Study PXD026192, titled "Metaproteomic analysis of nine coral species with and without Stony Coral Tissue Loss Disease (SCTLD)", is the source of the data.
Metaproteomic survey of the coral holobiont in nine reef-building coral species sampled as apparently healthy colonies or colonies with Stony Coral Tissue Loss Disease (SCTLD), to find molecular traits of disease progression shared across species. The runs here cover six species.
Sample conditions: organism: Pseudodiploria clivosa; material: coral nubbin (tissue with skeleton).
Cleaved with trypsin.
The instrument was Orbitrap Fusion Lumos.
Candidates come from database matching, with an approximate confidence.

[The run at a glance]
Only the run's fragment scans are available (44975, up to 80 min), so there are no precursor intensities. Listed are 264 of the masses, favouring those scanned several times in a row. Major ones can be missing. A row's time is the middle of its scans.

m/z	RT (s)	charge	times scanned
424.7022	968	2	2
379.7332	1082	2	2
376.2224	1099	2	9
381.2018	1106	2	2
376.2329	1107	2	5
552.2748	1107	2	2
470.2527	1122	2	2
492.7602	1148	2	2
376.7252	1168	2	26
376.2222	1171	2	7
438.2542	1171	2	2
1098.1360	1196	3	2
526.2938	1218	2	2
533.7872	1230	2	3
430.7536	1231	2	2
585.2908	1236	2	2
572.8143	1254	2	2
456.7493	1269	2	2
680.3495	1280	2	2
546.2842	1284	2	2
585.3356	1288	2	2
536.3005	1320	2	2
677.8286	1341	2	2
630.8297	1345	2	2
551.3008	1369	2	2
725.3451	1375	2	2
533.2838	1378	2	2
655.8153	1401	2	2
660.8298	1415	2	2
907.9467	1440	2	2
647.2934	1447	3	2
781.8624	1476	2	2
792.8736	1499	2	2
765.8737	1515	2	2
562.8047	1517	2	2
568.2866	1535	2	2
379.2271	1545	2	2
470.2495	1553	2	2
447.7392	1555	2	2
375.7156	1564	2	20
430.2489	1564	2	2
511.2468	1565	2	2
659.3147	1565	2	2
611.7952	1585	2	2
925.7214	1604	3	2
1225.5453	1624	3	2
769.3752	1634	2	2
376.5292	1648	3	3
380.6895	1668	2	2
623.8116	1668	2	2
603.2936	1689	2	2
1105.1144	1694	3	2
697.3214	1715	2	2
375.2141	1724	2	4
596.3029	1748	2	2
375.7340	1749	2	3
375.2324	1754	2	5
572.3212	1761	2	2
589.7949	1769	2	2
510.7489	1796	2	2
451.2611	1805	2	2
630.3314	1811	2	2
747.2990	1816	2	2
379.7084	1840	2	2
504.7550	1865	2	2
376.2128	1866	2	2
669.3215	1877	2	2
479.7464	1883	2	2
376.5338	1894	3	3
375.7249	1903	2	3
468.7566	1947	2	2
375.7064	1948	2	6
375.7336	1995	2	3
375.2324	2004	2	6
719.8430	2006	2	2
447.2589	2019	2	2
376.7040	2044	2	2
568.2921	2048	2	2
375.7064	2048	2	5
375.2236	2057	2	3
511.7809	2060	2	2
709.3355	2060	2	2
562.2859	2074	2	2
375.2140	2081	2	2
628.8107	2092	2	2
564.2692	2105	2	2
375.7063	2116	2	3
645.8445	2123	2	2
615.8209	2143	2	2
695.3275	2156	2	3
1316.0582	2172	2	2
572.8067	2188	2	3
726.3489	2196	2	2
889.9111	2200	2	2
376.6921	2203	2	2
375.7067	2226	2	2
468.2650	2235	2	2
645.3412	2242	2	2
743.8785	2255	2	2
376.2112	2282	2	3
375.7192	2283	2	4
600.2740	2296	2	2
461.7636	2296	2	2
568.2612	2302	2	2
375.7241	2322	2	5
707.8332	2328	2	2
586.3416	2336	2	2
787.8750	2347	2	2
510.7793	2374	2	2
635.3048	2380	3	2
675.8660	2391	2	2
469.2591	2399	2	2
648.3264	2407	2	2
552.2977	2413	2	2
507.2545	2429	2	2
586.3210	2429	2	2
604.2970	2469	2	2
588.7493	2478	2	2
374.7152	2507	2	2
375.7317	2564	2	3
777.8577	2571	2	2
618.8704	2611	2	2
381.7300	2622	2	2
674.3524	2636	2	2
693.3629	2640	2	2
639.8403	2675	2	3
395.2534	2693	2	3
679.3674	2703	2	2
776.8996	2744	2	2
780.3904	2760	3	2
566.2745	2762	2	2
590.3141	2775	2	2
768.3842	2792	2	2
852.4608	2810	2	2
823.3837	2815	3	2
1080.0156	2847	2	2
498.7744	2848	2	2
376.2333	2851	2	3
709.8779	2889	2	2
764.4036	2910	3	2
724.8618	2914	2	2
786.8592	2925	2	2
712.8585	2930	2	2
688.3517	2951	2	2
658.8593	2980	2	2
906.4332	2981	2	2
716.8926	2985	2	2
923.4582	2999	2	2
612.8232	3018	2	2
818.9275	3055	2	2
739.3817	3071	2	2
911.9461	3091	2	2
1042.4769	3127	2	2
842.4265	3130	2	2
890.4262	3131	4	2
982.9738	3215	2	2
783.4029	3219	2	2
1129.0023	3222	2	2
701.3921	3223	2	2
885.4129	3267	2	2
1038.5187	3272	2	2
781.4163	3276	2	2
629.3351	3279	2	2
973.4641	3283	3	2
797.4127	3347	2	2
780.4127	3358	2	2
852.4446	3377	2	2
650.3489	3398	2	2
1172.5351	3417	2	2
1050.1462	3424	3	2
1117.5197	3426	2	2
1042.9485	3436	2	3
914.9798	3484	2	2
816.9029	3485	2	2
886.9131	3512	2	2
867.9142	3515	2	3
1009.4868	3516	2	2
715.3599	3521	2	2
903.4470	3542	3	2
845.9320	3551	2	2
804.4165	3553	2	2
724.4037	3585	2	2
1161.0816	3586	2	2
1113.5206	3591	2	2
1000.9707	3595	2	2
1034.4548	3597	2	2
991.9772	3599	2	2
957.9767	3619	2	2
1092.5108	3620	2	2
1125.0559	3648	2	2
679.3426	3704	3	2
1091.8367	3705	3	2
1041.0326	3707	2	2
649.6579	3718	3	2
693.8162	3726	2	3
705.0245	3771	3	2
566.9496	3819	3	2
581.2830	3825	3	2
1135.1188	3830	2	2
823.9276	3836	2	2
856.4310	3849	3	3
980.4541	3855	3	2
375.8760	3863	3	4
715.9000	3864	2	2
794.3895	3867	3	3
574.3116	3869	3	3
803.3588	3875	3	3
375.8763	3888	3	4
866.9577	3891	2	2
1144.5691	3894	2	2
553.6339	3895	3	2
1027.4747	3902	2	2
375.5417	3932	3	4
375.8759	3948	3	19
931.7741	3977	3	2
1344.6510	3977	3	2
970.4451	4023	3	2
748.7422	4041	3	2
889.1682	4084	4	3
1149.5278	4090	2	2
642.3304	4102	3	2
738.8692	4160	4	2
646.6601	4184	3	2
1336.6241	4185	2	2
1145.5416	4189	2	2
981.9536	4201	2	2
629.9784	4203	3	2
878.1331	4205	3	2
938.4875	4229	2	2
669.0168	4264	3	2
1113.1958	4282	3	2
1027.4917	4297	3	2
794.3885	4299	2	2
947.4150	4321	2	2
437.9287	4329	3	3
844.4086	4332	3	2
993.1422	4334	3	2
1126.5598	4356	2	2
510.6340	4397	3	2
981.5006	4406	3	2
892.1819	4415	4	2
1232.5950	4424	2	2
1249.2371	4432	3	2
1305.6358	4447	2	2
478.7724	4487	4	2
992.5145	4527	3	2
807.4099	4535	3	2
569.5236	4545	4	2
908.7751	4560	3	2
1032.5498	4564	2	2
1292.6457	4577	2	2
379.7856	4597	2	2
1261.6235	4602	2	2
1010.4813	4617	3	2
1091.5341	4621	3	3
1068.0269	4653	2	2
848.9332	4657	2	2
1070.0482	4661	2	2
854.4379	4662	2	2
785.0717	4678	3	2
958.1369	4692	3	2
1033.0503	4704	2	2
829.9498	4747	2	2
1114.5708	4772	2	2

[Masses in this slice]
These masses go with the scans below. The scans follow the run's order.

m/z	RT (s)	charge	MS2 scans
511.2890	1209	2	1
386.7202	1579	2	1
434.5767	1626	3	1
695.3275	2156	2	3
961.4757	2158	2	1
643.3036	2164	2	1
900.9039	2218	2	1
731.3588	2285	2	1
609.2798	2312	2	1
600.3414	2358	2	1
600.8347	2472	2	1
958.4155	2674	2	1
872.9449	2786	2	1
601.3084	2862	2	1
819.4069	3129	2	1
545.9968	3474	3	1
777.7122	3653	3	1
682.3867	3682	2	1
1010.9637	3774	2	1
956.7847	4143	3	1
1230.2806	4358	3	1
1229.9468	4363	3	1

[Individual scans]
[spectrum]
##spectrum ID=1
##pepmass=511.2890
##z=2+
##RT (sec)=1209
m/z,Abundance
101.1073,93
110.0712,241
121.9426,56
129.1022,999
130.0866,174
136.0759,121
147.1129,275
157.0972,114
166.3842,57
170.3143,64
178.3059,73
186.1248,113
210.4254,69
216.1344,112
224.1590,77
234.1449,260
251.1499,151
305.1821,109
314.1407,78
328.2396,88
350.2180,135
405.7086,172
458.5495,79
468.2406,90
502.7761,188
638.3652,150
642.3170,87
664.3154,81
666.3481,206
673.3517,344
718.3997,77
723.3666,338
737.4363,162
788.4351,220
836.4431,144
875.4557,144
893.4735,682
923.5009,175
Peak assignments: 147.1129 -> y1 +K; 234.1449 -> y2 +S; 305.1821 -> y3 +A; 468.2406 -> y4 +Y; 666.3481 -> y6 +PT; 723.3666 -> y7 +G; 836.4431 -> y8 +I; 893.4735 -> y9 +G; 186.1248 -> b2 +KG; 788.4351 -> b8; 875.4557 -> b9 +S; 129.1022 -> y1-18; 130.0866 -> y1-17; 216.1344 -> y2-18; 101.1073 -> a1; 502.7761 -> precursor-17^2; 136.0759 -> Y immonium
Peptide call: KGIGPTYASK
Match probability: 99%

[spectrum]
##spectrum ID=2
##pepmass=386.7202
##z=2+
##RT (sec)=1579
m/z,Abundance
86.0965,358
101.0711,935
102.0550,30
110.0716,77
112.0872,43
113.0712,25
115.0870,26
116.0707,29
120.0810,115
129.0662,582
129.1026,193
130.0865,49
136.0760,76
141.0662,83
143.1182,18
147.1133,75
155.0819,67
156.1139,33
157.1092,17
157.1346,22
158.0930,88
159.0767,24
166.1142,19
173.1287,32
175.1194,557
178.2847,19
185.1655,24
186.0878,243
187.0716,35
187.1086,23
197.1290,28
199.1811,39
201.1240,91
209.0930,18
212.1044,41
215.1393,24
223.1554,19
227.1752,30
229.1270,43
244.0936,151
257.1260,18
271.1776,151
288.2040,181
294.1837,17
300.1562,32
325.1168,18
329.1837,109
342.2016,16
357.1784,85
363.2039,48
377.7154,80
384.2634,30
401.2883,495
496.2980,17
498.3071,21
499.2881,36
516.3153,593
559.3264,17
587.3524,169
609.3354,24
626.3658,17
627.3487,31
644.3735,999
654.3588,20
Peak assignments: 175.1194 -> y1 +R; 288.2040 -> y2 +L; 401.2883 -> y3 +I; 516.3153 -> y4 +N[+0.9840]; 587.3524 -> y5 +A; 294.1837 -> y5^2; 644.3735 -> y6 +G; 129.0662 -> b2 +GA; 186.0878 -> b3 +G; 257.1260 -> b4 +A; 157.1092 -> y1-18; 271.1776 -> y2-17; 384.2634 -> y3-17; 498.3071 -> y4-18; 499.2881 -> y4-17; 627.3487 -> y6-17; 101.0711 -> a2; 158.0930 -> a3; 377.7154 -> precursor-18^2; 159.0767 -> AN[+0.9840]-28 internal; 187.0716 -> AN[+0.9840] internal; 199.1811 -> IL-28 internal; 227.1752 -> IL internal; 244.0936 -> GAN[+0.9840] internal; 300.1562 -> AN[+0.9840]I internal; 342.2016 -> N[+0.9840]IL internal; 357.1784 -> GAN[+0.9840]I internal; 86.0965 -> L/I immonium; 112.0872 -> R-17 immonium
Peptide call: GAGAN[+0.9840]ILR
Match probability: 99%

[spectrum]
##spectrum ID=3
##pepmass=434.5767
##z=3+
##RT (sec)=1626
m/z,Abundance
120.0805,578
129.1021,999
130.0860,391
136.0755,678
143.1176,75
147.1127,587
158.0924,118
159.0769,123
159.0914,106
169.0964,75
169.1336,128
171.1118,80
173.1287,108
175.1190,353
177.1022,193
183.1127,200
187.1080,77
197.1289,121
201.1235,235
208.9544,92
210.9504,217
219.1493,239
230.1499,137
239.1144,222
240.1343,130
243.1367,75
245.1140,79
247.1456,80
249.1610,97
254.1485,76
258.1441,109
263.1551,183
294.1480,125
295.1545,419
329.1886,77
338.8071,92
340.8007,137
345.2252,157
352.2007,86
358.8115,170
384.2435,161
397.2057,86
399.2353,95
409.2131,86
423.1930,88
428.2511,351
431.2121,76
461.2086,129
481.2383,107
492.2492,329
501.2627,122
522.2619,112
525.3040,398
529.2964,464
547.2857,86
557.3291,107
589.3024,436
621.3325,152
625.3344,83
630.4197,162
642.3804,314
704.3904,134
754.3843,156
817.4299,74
Peak assignments: 147.1127 -> y1 +K; 294.1480 -> y2 +M[+15.9949]; 492.2492 -> y4 +PT; 589.3024 -> y5 +P; 295.1545 -> y5^2; 258.1441 -> b2 +KE; 529.2964 -> b5 +ISA; 642.3804 -> b6 +L; 129.1021 -> y1-18; 130.0860 -> y1-17; 428.2511 -> y4-64; 525.3040 -> y5-64; 263.1551 -> y5-64^2; 240.1343 -> b2-18; 230.1499 -> a2
Peptide call: KEISALAPPTM[+15.9949]K
Match probability: 99%

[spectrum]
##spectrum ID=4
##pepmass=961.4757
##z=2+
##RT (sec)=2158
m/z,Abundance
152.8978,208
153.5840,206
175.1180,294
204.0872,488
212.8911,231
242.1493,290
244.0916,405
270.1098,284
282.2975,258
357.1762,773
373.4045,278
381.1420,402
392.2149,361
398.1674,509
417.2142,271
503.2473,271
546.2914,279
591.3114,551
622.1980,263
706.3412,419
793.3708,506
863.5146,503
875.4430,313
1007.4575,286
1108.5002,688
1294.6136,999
Peak assignments: 392.2149 -> y4; 591.3114 -> y6 +AQ; 706.3412 -> y7 +D; 793.3708 -> y8 +S; 1007.4575 -> y10 +N[+0.9840]V; 1108.5002 -> y11 +T; 1294.6136 -> y13 +SV; 242.1493 -> b2 +IQ; 357.1762 -> b3 +N[+0.9840]; 503.2473 -> y5-17; 244.0916 -> QN[+0.9840] internal
Peptide call: IQN[+0.9840]ATVSVTN[+0.9840]VSDAQGSTK
Match probability: 98%

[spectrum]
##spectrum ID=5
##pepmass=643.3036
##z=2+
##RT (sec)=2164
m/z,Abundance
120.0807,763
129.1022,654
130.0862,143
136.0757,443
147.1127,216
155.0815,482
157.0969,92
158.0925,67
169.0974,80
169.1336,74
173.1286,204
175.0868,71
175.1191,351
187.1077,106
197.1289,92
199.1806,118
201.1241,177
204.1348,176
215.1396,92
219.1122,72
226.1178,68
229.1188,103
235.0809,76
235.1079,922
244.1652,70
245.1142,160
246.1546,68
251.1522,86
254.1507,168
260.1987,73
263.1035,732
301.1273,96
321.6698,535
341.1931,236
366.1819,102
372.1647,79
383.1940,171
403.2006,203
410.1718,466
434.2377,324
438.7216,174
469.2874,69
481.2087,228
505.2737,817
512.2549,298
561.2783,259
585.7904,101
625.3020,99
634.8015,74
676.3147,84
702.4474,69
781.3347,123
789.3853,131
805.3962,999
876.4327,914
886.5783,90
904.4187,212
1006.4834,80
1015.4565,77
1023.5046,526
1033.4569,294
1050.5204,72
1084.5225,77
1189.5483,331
Peak assignments: 175.1191 -> y1 +R; 246.1546 -> y2 +A; 434.2377 -> y4 +ST; 505.2737 -> y5 +A; 321.6698 -> y6^2 +H; 805.3962 -> y7 +Y; 403.2006 -> y7^2; 876.4327 -> y8 +A; 438.7216 -> y8^2; 1023.5046 -> y9 +F; 512.2549 -> y9^2; 585.7904 -> y10^2 +F; 263.1035 -> b2 +DF; 410.1718 -> b3 +F; 481.2087 -> b4 +A; 781.3347 -> b6 +YH; 158.0925 -> y1-17; 625.3020 -> y6-17; 1006.4834 -> y9-17; 235.1079 -> a2; 219.1122 -> FA internal; 301.1273 -> YH internal; 366.1819 -> FFA internal; 372.1647 -> AYH internal; 120.0807 -> F immonium; 136.0757 -> Y immonium
Peptide call: DFFAYHASTAR
Match probability: 99%

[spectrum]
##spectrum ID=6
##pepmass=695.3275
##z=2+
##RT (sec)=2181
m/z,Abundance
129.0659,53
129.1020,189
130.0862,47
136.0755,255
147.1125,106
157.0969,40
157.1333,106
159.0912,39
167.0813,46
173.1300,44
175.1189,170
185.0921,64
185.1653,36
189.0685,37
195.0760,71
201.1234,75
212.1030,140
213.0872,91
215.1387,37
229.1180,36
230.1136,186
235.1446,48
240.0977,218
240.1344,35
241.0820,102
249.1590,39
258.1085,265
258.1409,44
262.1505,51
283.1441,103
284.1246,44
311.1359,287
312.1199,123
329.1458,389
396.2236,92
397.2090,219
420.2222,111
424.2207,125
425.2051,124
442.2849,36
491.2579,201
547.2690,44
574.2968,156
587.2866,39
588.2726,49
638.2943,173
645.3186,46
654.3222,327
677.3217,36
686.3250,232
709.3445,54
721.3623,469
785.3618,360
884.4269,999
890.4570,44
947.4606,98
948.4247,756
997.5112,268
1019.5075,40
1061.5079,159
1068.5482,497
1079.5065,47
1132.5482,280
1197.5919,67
Peak assignments: 175.1189 -> y1 +R; 262.1505 -> y2 +S; 420.2222 -> y4 +GT; 491.2579 -> y5 +A; 638.2943 -> y6 +M[+15.9949]; 785.3618 -> y7 +F; 948.4247 -> y8 +Y; 1061.5079 -> y9 +I; 1132.5482 -> y10 +A; 258.1085 -> b2 +QE; 329.1458 -> b3 +A; 574.2968 -> y6-64; 721.3623 -> y7-64; 884.4269 -> y8-64; 997.5112 -> y9-64; 1068.5482 -> y10-64; 1197.5919 -> y11-64; 240.0977 -> b2-18; 241.0820 -> b2-17; 311.1359 -> b3-18; 312.1199 -> b3-17; 424.2207 -> b4-18; 425.2051 -> b4-17; 587.2866 -> b5-18; 588.2726 -> b5-17; 230.1136 -> a2; 686.3250 -> precursor-18^2; 129.0659 -> AG internal; 136.0755 -> Y immonium
Peptide call: QEAIYFM[+15.9949]AGTSR
Match probability: 99%

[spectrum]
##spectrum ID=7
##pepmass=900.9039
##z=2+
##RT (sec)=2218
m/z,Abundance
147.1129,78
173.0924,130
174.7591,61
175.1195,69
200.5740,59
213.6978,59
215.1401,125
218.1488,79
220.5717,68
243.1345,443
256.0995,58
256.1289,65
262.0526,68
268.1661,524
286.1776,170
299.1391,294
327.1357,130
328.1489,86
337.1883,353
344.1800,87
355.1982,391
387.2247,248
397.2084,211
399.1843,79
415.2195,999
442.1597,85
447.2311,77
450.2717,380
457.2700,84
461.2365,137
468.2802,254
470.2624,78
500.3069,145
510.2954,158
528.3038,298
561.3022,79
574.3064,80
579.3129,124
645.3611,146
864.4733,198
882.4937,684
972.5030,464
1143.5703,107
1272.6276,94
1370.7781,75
Peak assignments: 147.1129 -> y1 +K; 218.1488 -> y2 +A; 461.2365 -> y4 +NE; 645.3611 -> y6 +AL; 972.5030 -> y9 +PTE; 1143.5703 -> y11 +GN; 1272.6276 -> y12 +E; 327.1357 -> b2 +YY; 442.1597 -> b3 +D; 299.1391 -> a2
Peptide call: YYDSEGNPTEALNEAK
Match probability: 95%

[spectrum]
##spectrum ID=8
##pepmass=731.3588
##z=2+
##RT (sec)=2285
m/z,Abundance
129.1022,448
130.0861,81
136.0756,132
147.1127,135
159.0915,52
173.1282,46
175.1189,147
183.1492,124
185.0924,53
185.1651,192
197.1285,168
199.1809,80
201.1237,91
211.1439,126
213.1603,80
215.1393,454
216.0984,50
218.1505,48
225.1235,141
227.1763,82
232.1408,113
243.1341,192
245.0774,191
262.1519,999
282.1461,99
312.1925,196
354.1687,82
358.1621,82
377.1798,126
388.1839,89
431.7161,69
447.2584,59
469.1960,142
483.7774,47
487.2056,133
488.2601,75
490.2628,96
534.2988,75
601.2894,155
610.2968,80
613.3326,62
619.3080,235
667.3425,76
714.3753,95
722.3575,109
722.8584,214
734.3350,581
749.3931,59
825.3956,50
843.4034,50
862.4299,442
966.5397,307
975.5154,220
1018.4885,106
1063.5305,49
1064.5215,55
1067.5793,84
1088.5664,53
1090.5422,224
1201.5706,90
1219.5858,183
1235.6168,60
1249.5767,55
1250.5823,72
Peak assignments: 175.1189 -> y1 +R; 262.1519 -> y2 +S; 377.1798 -> y3 +D; 490.2628 -> y4 +I; 619.3080 -> y5 +E; 734.3350 -> y6 +D; 862.4299 -> y7 +K; 431.7161 -> y7^2; 975.5154 -> y8 +L; 488.2601 -> y8^2; 1090.5422 -> y9 +D; 1219.5858 -> y10 +E; 610.2968 -> y10^2; 243.1341 -> b2 +EL; 487.2056 -> b4 +ED; 1201.5706 -> y10-18; 225.1235 -> b2-18; 354.1687 -> b3-18; 469.1960 -> b4-18; 825.3956 -> b7-18; 215.1393 -> a2; 722.3575 -> precursor-18^2; 245.0774 -> ED internal; 358.1621 -> LED internal
Peptide call: ELEDLKDEIDSR
Match probability: 99%

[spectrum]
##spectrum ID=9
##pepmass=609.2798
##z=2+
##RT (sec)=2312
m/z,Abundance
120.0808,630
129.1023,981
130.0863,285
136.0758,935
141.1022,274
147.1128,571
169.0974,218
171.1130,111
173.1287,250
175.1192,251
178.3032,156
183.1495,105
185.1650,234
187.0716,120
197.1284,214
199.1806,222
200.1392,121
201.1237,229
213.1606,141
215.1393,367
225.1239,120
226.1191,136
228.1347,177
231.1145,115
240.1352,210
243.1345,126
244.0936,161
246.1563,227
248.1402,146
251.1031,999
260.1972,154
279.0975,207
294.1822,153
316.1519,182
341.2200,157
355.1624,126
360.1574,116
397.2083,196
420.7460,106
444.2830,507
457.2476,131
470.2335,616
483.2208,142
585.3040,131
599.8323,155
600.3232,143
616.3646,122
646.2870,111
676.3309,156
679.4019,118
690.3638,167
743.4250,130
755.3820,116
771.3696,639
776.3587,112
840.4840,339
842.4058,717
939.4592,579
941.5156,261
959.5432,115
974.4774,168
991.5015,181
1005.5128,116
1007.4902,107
Peak assignments: 147.1128 -> y1 +K; 294.1822 -> y2 +F; 457.2476 -> y3 +Y; 585.3040 -> y4 +Q; 771.3696 -> y6 +GE; 842.4058 -> y7 +A; 939.4592 -> y8 +P; 470.2335 -> y8^2; 279.0975 -> b2 +DY; 129.1023 -> y1-18; 130.0863 -> y1-17; 251.1031 -> a2; 141.1022 -> PA-28 internal; 169.0974 -> PA internal; 187.0716 -> GE internal; 226.1191 -> PAG internal; 355.1624 -> PAGE internal; 483.2208 -> PAGEQ internal; 646.2870 -> PAGEQY internal; 120.0808 -> F immonium; 136.0758 -> Y immonium
Peptide call: DYPAGEQYFK
Match probability: 99%

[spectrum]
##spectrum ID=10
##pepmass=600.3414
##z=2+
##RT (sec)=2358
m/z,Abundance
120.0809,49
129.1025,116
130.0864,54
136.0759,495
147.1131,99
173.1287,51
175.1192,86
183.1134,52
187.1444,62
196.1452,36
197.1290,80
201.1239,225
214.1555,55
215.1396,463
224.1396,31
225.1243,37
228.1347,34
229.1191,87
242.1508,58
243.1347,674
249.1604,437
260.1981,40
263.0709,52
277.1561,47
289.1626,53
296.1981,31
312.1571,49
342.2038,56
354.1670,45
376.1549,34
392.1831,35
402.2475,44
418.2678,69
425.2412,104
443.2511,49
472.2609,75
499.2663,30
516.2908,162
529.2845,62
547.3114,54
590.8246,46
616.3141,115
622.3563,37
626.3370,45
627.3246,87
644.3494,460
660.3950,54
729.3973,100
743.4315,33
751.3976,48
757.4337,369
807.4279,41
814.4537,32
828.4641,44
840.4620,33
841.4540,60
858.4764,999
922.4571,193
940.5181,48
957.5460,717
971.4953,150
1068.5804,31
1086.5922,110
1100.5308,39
Peak assignments: 175.1192 -> y1 +R; 289.1626 -> y2 +N; 402.2475 -> y3 +L; 516.2908 -> y4 +N; 644.3494 -> y5 +Q; 757.4337 -> y6 +I; 858.4764 -> y7 +T; 957.5460 -> y8 +V; 1086.5922 -> y9 +E; 243.1347 -> b2 +LE; 342.2038 -> b3 +V; 443.2511 -> b4 +T; 499.2663 -> y4-17; 627.3246 -> y5-17; 841.4540 -> y7-17; 940.5181 -> y8-17; 1068.5804 -> y9-18; 225.1243 -> b2-18; 425.2412 -> b4-18; 215.1396 -> a2; 173.1287 -> VT-28 internal; 183.1134 -> VT-18 internal; 201.1239 -> VT internal; 214.1555 -> IQ-28 internal; 228.1347 -> NL internal; 229.1191 -> EV internal; 242.1508 -> IQ internal
Peptide call: LEVTIQNLNR
Match probability: 99%

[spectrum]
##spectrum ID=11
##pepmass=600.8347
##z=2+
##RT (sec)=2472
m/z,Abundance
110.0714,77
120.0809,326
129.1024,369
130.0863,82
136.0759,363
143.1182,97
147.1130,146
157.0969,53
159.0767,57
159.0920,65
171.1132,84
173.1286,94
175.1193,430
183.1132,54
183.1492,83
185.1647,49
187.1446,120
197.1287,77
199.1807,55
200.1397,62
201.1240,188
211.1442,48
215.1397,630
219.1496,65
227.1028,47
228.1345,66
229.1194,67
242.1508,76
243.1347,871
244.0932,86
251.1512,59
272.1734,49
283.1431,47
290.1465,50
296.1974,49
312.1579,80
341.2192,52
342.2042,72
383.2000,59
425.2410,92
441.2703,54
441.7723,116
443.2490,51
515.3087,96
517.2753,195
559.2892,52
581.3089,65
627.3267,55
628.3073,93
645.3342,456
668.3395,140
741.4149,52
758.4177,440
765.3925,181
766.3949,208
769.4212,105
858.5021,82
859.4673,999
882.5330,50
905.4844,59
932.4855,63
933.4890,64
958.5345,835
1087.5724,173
Against scan 10, this peptide measures about 0.99 Da heavier. Shared peaks include scan 10's b2, b3, b4 and y1. Shifted by that mass: scan 10's y2 to 290.1465, y4 to 517.2753, y5 to 645.3342, y6 to 758.4177, y7 to 859.4673.
Peak assignments: 175.1193 -> y1 +R; 290.1465 -> y2 +N[+0.9840]; 517.2753 -> y4 +NL; 645.3342 -> y5 +Q; 758.4177 -> y6 +I; 859.4673 -> y7 +T; 958.5345 -> y8 +V; 1087.5724 -> y9 +E; 243.1347 -> b2 +LE; 342.2042 -> b3 +V; 443.2490 -> b4 +T; 628.3073 -> y5-17; 425.2410 -> b4-18; 215.1397 -> a2; 173.1286 -> VT-28 internal; 183.1132 -> VT-18 internal; 200.1397 -> NL-28 internal; 201.1240 -> VT internal; 228.1345 -> NL internal; 229.1194 -> EV internal; 242.1508 -> IQ internal
Peptide call: LEVTIQNLN[+0.9840]R
Match probability: 98%

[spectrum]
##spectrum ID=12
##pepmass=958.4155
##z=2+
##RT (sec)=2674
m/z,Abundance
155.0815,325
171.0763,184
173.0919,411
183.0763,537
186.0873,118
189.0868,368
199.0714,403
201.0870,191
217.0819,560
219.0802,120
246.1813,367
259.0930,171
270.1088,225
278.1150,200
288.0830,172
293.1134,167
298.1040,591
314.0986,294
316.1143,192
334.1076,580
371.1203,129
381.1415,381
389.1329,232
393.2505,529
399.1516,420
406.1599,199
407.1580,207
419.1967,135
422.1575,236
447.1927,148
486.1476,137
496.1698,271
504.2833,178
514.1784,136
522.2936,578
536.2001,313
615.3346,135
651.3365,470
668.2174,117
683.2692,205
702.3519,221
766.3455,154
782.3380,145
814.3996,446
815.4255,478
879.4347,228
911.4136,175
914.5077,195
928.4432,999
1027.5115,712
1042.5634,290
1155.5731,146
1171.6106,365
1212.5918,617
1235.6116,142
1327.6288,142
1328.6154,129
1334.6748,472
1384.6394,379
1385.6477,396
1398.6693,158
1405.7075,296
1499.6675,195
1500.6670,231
Peak assignments: 246.1813 -> y2 +VK; 393.2505 -> y3 +F; 522.2936 -> y4 +E; 651.3365 -> y5 +E; 814.3996 -> y6 +Y; 928.4432 -> y7 +N; 1027.5115 -> y8 +V; 1155.5731 -> y9 +Q; 1212.5918 -> y10 +G; 1327.6288 -> y11 +D; 1384.6394 -> y12 +G; 1499.6675 -> y13 +D; 201.0870 -> b2 +EA; 316.1143 -> b3 +D; 504.2833 -> y4-18; 911.4136 -> y7-17; 183.0763 -> b2-18; 298.1040 -> b3-18; 399.1516 -> b4-18; 514.1784 -> b5-18; 173.0919 -> a2; 186.0873 -> GQ internal; 189.0868 -> DT-28 internal; 199.0714 -> DT-18 internal; 217.0819 -> DT internal; 259.0930 -> EE internal; 278.1150 -> NY internal; 288.0830 -> DGD internal; 293.1134 -> YE internal; 389.1329 -> DTDG internal; 406.1599 -> EEF internal; 407.1580 -> NYE internal; 422.1575 -> YEE internal; 536.2001 -> NYEE internal; 1385.6477 -> y12 13C; 1500.6670 -> y13 13C
Peptide call: EADTDGDGQVNYEEFVK
Match probability: 99%

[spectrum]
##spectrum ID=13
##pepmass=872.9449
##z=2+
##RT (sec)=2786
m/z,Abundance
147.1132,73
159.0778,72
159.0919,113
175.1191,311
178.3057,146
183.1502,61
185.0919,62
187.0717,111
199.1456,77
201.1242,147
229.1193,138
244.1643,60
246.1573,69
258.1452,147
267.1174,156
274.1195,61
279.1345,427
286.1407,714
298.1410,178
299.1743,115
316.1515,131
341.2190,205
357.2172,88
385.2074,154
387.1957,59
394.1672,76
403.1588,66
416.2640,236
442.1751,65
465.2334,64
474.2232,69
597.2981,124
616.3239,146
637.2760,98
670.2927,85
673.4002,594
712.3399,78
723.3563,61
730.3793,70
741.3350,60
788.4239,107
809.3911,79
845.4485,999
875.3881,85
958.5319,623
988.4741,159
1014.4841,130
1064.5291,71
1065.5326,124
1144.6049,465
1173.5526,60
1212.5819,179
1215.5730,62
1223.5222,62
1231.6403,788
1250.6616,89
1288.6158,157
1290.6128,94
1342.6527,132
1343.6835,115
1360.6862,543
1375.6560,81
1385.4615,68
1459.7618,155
Peak assignments: 175.1191 -> y1 +R; 246.1573 -> y2 +A; 416.2640 -> y4 +GI; 673.4002 -> y6 +KE; 788.4239 -> y7 +D; 845.4485 -> y8 +G; 958.5319 -> y9 +I; 1144.6049 -> y10 +W; 1231.6403 -> y11 +S; 616.3239 -> y11^2; 1360.6862 -> y12 +E; 1459.7618 -> y13 +V; 730.3793 -> y13^2; 187.0717 -> b2 +AD; 286.1407 -> b3 +V; 385.2074 -> b4 +V; 159.0778 -> a2; 258.1452 -> a3; 199.1456 -> VV internal; 201.1242 -> VE-28 internal; 229.1193 -> VE internal; 274.1195 -> SW internal; 298.1410 -> VES-18 internal; 316.1515 -> VES internal; 403.1588 -> ESW internal; 159.0919 -> W immonium
Peptide call: ADVVESWIGDKEGIAR
Match probability: 99%

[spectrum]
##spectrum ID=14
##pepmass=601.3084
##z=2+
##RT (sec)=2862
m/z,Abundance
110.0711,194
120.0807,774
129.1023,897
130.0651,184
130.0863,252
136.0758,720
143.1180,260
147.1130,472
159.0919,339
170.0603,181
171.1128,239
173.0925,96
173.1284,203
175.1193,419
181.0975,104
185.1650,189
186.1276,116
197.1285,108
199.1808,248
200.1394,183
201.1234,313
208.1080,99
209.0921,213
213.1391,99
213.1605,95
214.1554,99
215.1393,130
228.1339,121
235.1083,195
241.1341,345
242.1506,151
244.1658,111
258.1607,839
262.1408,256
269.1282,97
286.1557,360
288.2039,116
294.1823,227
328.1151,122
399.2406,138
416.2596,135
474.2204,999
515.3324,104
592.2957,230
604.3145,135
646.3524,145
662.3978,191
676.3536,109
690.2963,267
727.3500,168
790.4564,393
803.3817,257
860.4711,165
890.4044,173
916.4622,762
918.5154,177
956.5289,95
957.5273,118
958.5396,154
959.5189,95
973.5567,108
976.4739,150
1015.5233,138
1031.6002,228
Peak assignments: 147.1130 -> y1 +K; 262.1408 -> y2 +D; 474.2204 -> y4 +PD; 690.2963 -> y6 +TD; 803.3817 -> y7 +L; 916.4622 -> y8 +L; 1015.5233 -> y9 +V; 286.1557 -> b2 +WV; 399.2406 -> b3 +L; 129.1023 -> y1-18; 130.0863 -> y1-17; 258.1607 -> a2; 328.1151 -> DPD internal; 159.0919 -> W immonium
Peptide call: WVLLTDPDDK
Match probability: 99%

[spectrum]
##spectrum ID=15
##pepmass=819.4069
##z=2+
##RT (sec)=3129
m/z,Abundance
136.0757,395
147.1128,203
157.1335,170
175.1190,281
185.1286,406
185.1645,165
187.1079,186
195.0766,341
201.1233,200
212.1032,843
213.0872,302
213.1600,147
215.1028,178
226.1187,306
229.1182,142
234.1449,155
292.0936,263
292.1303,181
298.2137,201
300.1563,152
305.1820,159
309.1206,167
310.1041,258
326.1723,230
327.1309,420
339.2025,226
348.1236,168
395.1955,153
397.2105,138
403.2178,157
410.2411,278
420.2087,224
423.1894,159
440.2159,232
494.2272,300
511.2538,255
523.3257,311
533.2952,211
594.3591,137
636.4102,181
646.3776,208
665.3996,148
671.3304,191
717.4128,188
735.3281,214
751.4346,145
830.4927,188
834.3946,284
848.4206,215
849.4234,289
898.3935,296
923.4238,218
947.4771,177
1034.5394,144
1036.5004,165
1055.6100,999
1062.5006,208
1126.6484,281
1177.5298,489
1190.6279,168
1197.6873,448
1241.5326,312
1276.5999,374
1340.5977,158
Peak assignments: 175.1190 -> y1 +R; 735.3281 -> y6; 898.3935 -> y7 +Y; 1241.5326 -> y10 +DDL; 1340.5977 -> y11 +V; 185.1286 -> b2 +LA; 298.2137 -> b3 +I; 671.3304 -> y6-64; 834.3946 -> y7-64; 947.4771 -> y8-64; 1062.5006 -> y9-64; 1177.5298 -> y10-64; 1276.5999 -> y11-64; 157.1335 -> a2; 136.0757 -> Y immonium
Peptide call: LAIVDDLYGM[+15.9949]QPMR
Match probability: 85%

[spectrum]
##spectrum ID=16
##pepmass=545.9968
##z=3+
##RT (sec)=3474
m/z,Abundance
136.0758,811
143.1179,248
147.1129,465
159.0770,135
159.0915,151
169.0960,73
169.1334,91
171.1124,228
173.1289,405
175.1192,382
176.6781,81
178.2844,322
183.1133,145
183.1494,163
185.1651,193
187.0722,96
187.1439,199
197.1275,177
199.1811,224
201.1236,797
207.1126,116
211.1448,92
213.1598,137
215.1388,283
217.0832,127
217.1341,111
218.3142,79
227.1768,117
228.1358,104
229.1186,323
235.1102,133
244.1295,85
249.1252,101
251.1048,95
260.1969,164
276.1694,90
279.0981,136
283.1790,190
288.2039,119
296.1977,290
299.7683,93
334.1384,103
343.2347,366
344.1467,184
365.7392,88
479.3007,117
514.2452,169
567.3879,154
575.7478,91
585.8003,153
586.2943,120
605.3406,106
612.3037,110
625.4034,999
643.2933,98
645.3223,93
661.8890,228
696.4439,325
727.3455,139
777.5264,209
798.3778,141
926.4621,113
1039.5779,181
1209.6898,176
Peak assignments: 147.1129 -> y1 +K; 343.2347 -> y3 +PV; 625.4034 -> y6 +PGK; 696.4439 -> y7 +A; 1039.5779 -> y10 +N[+0.9840]DL; 1209.6898 -> y12 +GL; 605.3406 -> y12^2; 661.8890 -> y13^2 +L; 201.1236 -> b2 +IS; 183.1133 -> b2-18; 296.1977 -> b3-18; 173.1289 -> a2; 283.1790 -> PGK internal; 344.1467 -> LN[+0.9840]D internal; 479.3007 -> PGKPV internal
Peptide call: ISLLGLN[+0.9840]DLAPGKPVK
Match probability: 95%

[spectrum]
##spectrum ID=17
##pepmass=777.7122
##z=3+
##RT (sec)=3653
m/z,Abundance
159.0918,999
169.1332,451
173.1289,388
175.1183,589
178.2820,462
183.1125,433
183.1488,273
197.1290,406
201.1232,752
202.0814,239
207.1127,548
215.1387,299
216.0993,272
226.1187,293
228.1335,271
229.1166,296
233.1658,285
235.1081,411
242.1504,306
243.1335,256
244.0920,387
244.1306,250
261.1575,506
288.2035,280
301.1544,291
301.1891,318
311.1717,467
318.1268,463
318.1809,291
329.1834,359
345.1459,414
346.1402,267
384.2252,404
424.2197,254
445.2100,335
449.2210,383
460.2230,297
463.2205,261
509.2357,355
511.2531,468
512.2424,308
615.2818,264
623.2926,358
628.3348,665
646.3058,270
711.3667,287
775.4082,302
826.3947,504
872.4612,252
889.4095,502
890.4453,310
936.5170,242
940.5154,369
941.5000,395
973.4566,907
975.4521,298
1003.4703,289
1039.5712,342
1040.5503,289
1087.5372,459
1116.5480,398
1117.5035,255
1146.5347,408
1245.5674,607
Peak assignments: 261.1575 -> y2 +NK; 424.2197 -> y3 +Y; 511.2531 -> y4 +S; 711.3667 -> y6 +SI; 826.3947 -> y7 +D; 973.4566 -> y8 +F; 197.1290 -> b2 +VP; 889.4095 -> b8; 445.2100 -> b8^2; 1116.5480 -> b10 +IN; 1245.5674 -> b11 +E; 623.2926 -> b11^2; 244.1306 -> y2-17; 169.1332 -> a2; 463.2205 -> IFDS internal
Peptide call: VPVN[+0.9840]HPDEINEIFDSISYNK
Match probability: 90%

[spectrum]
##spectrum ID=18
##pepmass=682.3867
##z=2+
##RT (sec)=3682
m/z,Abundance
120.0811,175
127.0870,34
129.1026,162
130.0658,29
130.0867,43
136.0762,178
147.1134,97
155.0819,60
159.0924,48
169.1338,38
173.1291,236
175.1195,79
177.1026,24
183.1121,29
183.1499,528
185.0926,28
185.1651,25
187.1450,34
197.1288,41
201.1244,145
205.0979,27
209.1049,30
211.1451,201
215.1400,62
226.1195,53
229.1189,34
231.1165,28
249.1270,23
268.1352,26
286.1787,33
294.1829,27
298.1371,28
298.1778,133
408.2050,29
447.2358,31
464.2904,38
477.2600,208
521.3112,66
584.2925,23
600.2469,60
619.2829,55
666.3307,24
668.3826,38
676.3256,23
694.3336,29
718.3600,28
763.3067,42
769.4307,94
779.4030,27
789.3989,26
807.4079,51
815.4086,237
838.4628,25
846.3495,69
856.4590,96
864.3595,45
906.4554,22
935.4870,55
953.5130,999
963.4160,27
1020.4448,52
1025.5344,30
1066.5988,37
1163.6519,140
Peak assignments: 147.1134 -> y1 +K; 464.2904 -> y4 +GFL; 521.3112 -> y5 +G; 668.3826 -> y6 +F; 769.4307 -> y7 +T; 856.4590 -> y8 +S; 953.5130 -> y9 +P; 477.2600 -> y9^2; 1066.5988 -> y10 +I; 1163.6519 -> y11 +P; 201.1244 -> b2 +SL; 298.1778 -> b3 +P; 129.1026 -> y1-18; 130.0867 -> y1-17; 183.1121 -> b2-18; 173.1291 -> a2; 177.1026 -> FG-28 internal; 183.1499 -> LP-28 internal; 185.0926 -> PS internal; 205.0979 -> FG internal; 211.1451 -> LP internal; 249.1270 -> TF internal; 120.0811 -> F immonium
Peptide call: SLPIPSTFGGFLK
Match probability: 99%

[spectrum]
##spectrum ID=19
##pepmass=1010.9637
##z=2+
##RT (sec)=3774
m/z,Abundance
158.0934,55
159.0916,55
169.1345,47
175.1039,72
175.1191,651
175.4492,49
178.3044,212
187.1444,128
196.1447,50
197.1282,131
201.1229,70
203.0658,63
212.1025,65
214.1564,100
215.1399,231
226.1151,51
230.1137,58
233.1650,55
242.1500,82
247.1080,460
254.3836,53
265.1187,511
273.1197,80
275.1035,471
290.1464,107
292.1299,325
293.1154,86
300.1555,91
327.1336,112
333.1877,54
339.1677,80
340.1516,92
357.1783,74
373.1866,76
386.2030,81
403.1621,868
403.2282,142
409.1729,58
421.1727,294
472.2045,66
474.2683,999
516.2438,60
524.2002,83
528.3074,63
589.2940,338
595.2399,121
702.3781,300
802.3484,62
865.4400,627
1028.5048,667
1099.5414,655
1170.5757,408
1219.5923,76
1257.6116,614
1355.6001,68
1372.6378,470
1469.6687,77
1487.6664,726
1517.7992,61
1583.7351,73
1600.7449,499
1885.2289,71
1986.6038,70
Peak assignments: 175.1191 -> y1 +R; 290.1464 -> y2 +D; 403.2282 -> y3 +L; 474.2683 -> y4 +A; 589.2940 -> y5 +N[+0.9840]; 702.3781 -> y6 +L; 865.4400 -> y7 +Y; 1028.5048 -> y8 +Y; 1099.5414 -> y9 +A; 1170.5757 -> y10 +A; 1257.6116 -> y11 +S; 1372.6378 -> y12 +D; 1487.6664 -> y13 +N[+0.9840]; 1600.7449 -> y14 +L; 293.1154 -> b2 +EY; 421.1727 -> b3 +Q; 158.0934 -> y1-17; 273.1197 -> y2-17; 386.2030 -> y3-17; 1355.6001 -> y12-17; 1583.7351 -> y14-17; 275.1035 -> b2-18; 403.1621 -> b3-18; 516.2438 -> b4-18; 265.1187 -> a2; 203.0658 -> DS internal; 212.1025 -> SAA-18 internal; 214.1564 -> QL-28 internal; 230.1137 -> SAA internal; 242.1500 -> QL internal; 292.1299 -> YQ internal; 300.1555 -> LN[+0.9840]A internal; 327.1336 -> YY internal; 357.1783 -> QLN[+0.9840] internal; 472.2045 -> QLN[+0.9840]D internal
Peptide call: EYQLN[+0.9840]DSAAYYLN[+0.9840]ALDR
Match probability: 99%

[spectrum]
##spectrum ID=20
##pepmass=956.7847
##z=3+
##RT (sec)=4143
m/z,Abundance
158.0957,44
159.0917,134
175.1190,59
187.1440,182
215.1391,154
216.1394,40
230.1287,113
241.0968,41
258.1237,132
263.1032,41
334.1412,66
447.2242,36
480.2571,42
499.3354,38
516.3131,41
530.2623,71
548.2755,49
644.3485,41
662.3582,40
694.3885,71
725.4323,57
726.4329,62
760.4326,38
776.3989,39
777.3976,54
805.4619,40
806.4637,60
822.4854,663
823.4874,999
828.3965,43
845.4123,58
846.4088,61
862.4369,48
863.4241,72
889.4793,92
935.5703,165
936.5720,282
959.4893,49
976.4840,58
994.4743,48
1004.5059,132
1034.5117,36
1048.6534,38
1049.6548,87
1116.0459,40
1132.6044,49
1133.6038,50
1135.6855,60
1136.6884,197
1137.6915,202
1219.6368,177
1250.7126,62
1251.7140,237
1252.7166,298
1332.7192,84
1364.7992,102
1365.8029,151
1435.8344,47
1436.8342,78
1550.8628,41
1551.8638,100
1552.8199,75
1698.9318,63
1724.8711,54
Peak assignments: 175.1190 -> y1 +R; 516.3131 -> y4 +EIV; 760.4326 -> y6 +ML; 889.4793 -> y7 +E; 258.1237 -> b2 +WA; 230.1287 -> a2; 159.0917 -> W immonium
Peptide call: WAFSMYDLDGN[+0.9840]GYISKEEMLEIVR selected as M+1
Match probability: 55%

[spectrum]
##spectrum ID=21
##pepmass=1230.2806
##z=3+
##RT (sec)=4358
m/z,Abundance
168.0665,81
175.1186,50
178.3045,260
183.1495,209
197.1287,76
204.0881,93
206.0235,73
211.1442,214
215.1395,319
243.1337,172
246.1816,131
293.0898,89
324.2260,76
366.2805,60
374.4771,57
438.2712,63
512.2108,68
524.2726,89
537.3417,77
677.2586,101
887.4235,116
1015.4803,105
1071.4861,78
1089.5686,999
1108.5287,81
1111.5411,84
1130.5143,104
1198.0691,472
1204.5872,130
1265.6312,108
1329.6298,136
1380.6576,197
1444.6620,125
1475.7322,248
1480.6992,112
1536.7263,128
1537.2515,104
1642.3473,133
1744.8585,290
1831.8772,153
Peak assignments: 175.1186 -> y1 +R; 1089.5686 -> y10; 1204.5872 -> y11 +D; 1475.7322 -> y14 +GTI; 1744.8585 -> y17 +PGD; 1831.8772 -> y18 +S; 1480.6992 -> y28^2; 1537.2515 -> y29^2 +L; 243.1337 -> b2 +EL; 1111.5411 -> y22-18^2; 215.1395 -> a2; 183.1495 -> PL-28 internal; 211.1442 -> PL internal; 324.2260 -> PLL internal
Peptide call: ELYPLLN[+0.9840]VDDLYGTLHSPGDGTIDPASWATSLTR
Match probability: 50%
Could also be: ELYPLLNVDDLYGTLHSPGDGTIDPASWATSLTR selected as M+1 [40%]
A deamidated peptide is hard to tell from a heavier isotope of the unmodified one.

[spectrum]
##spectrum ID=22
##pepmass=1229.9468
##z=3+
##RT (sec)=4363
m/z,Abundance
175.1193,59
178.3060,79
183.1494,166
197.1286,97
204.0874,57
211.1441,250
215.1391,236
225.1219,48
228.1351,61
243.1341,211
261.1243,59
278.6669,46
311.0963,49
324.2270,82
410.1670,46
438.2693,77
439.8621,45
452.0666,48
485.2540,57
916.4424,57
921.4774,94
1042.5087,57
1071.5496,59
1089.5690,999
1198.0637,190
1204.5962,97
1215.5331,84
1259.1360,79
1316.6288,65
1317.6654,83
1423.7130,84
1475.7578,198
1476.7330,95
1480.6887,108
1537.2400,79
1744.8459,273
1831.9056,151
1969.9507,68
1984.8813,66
Peak assignments: 175.1193 -> y1 +R; 921.4774 -> y8; 1089.5690 -> y10 +PA; 1204.5962 -> y11 +D; 1317.6654 -> y12 +I; 1475.7578 -> y14 +GT; 1744.8459 -> y17 +PGD; 1831.9056 -> y18 +S; 916.4424 -> y18^2; 243.1341 -> b2 +EL; 1071.5496 -> y10-18; 225.1219 -> b2-18; 215.1391 -> a2; 183.1494 -> PL-28 internal; 211.1441 -> PL internal; 228.1351 -> LN internal; 261.1243 -> YP internal; 324.2270 -> PLL internal; 438.2693 -> PLLN internal
Peptide call: ELYPLLNVDDLYGTLHSPGDGTIDPASWATSLTR
Match probability: 90%

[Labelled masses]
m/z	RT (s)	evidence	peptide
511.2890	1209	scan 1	KGIGPTYASK
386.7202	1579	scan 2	GAGAN[+0.9840]ILR
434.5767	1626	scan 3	KEISALAPPTM[+15.9949]K
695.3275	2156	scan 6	QEAIYFM[+15.9949]AGTSR
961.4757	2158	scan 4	IQN[+0.9840]ATVSVTN[+0.9840]VSDAQGSTK
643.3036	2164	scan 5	DFFAYHASTAR
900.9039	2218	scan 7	YYDSEGNPTEALNEAK
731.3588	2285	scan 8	ELEDLKDEIDSR
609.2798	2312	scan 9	DYPAGEQYFK
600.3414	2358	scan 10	LEVTIQNLNR
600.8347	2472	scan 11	LEVTIQNLN[+0.9840]R
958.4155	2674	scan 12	EADTDGDGQVNYEEFVK
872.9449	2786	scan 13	ADVVESWIGDKEGIAR
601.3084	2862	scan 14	WVLLTDPDDK
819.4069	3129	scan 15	LAIVDDLYGM[+15.9949]QPMR
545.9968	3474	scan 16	ISLLGLN[+0.9840]DLAPGKPVK
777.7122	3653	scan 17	VPVN[+0.9840]HPDEINEIFDSISYNK
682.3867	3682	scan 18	SLPIPSTFGGFLK
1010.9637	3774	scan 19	EYQLN[+0.9840]DSAAYYLN[+0.9840]ALDR
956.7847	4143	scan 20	WAFSMYDLDGN[+0.9840]GYISKEEMLEIVR selected as M+1 (uncertain)
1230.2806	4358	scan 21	ELYPLLN[+0.9840]VDDLYGTLHSPGDGTIDPASWATSLTR (uncertain)
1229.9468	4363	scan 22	ELYPLLNVDDLYGTLHSPGDGTIDPASWATSLTR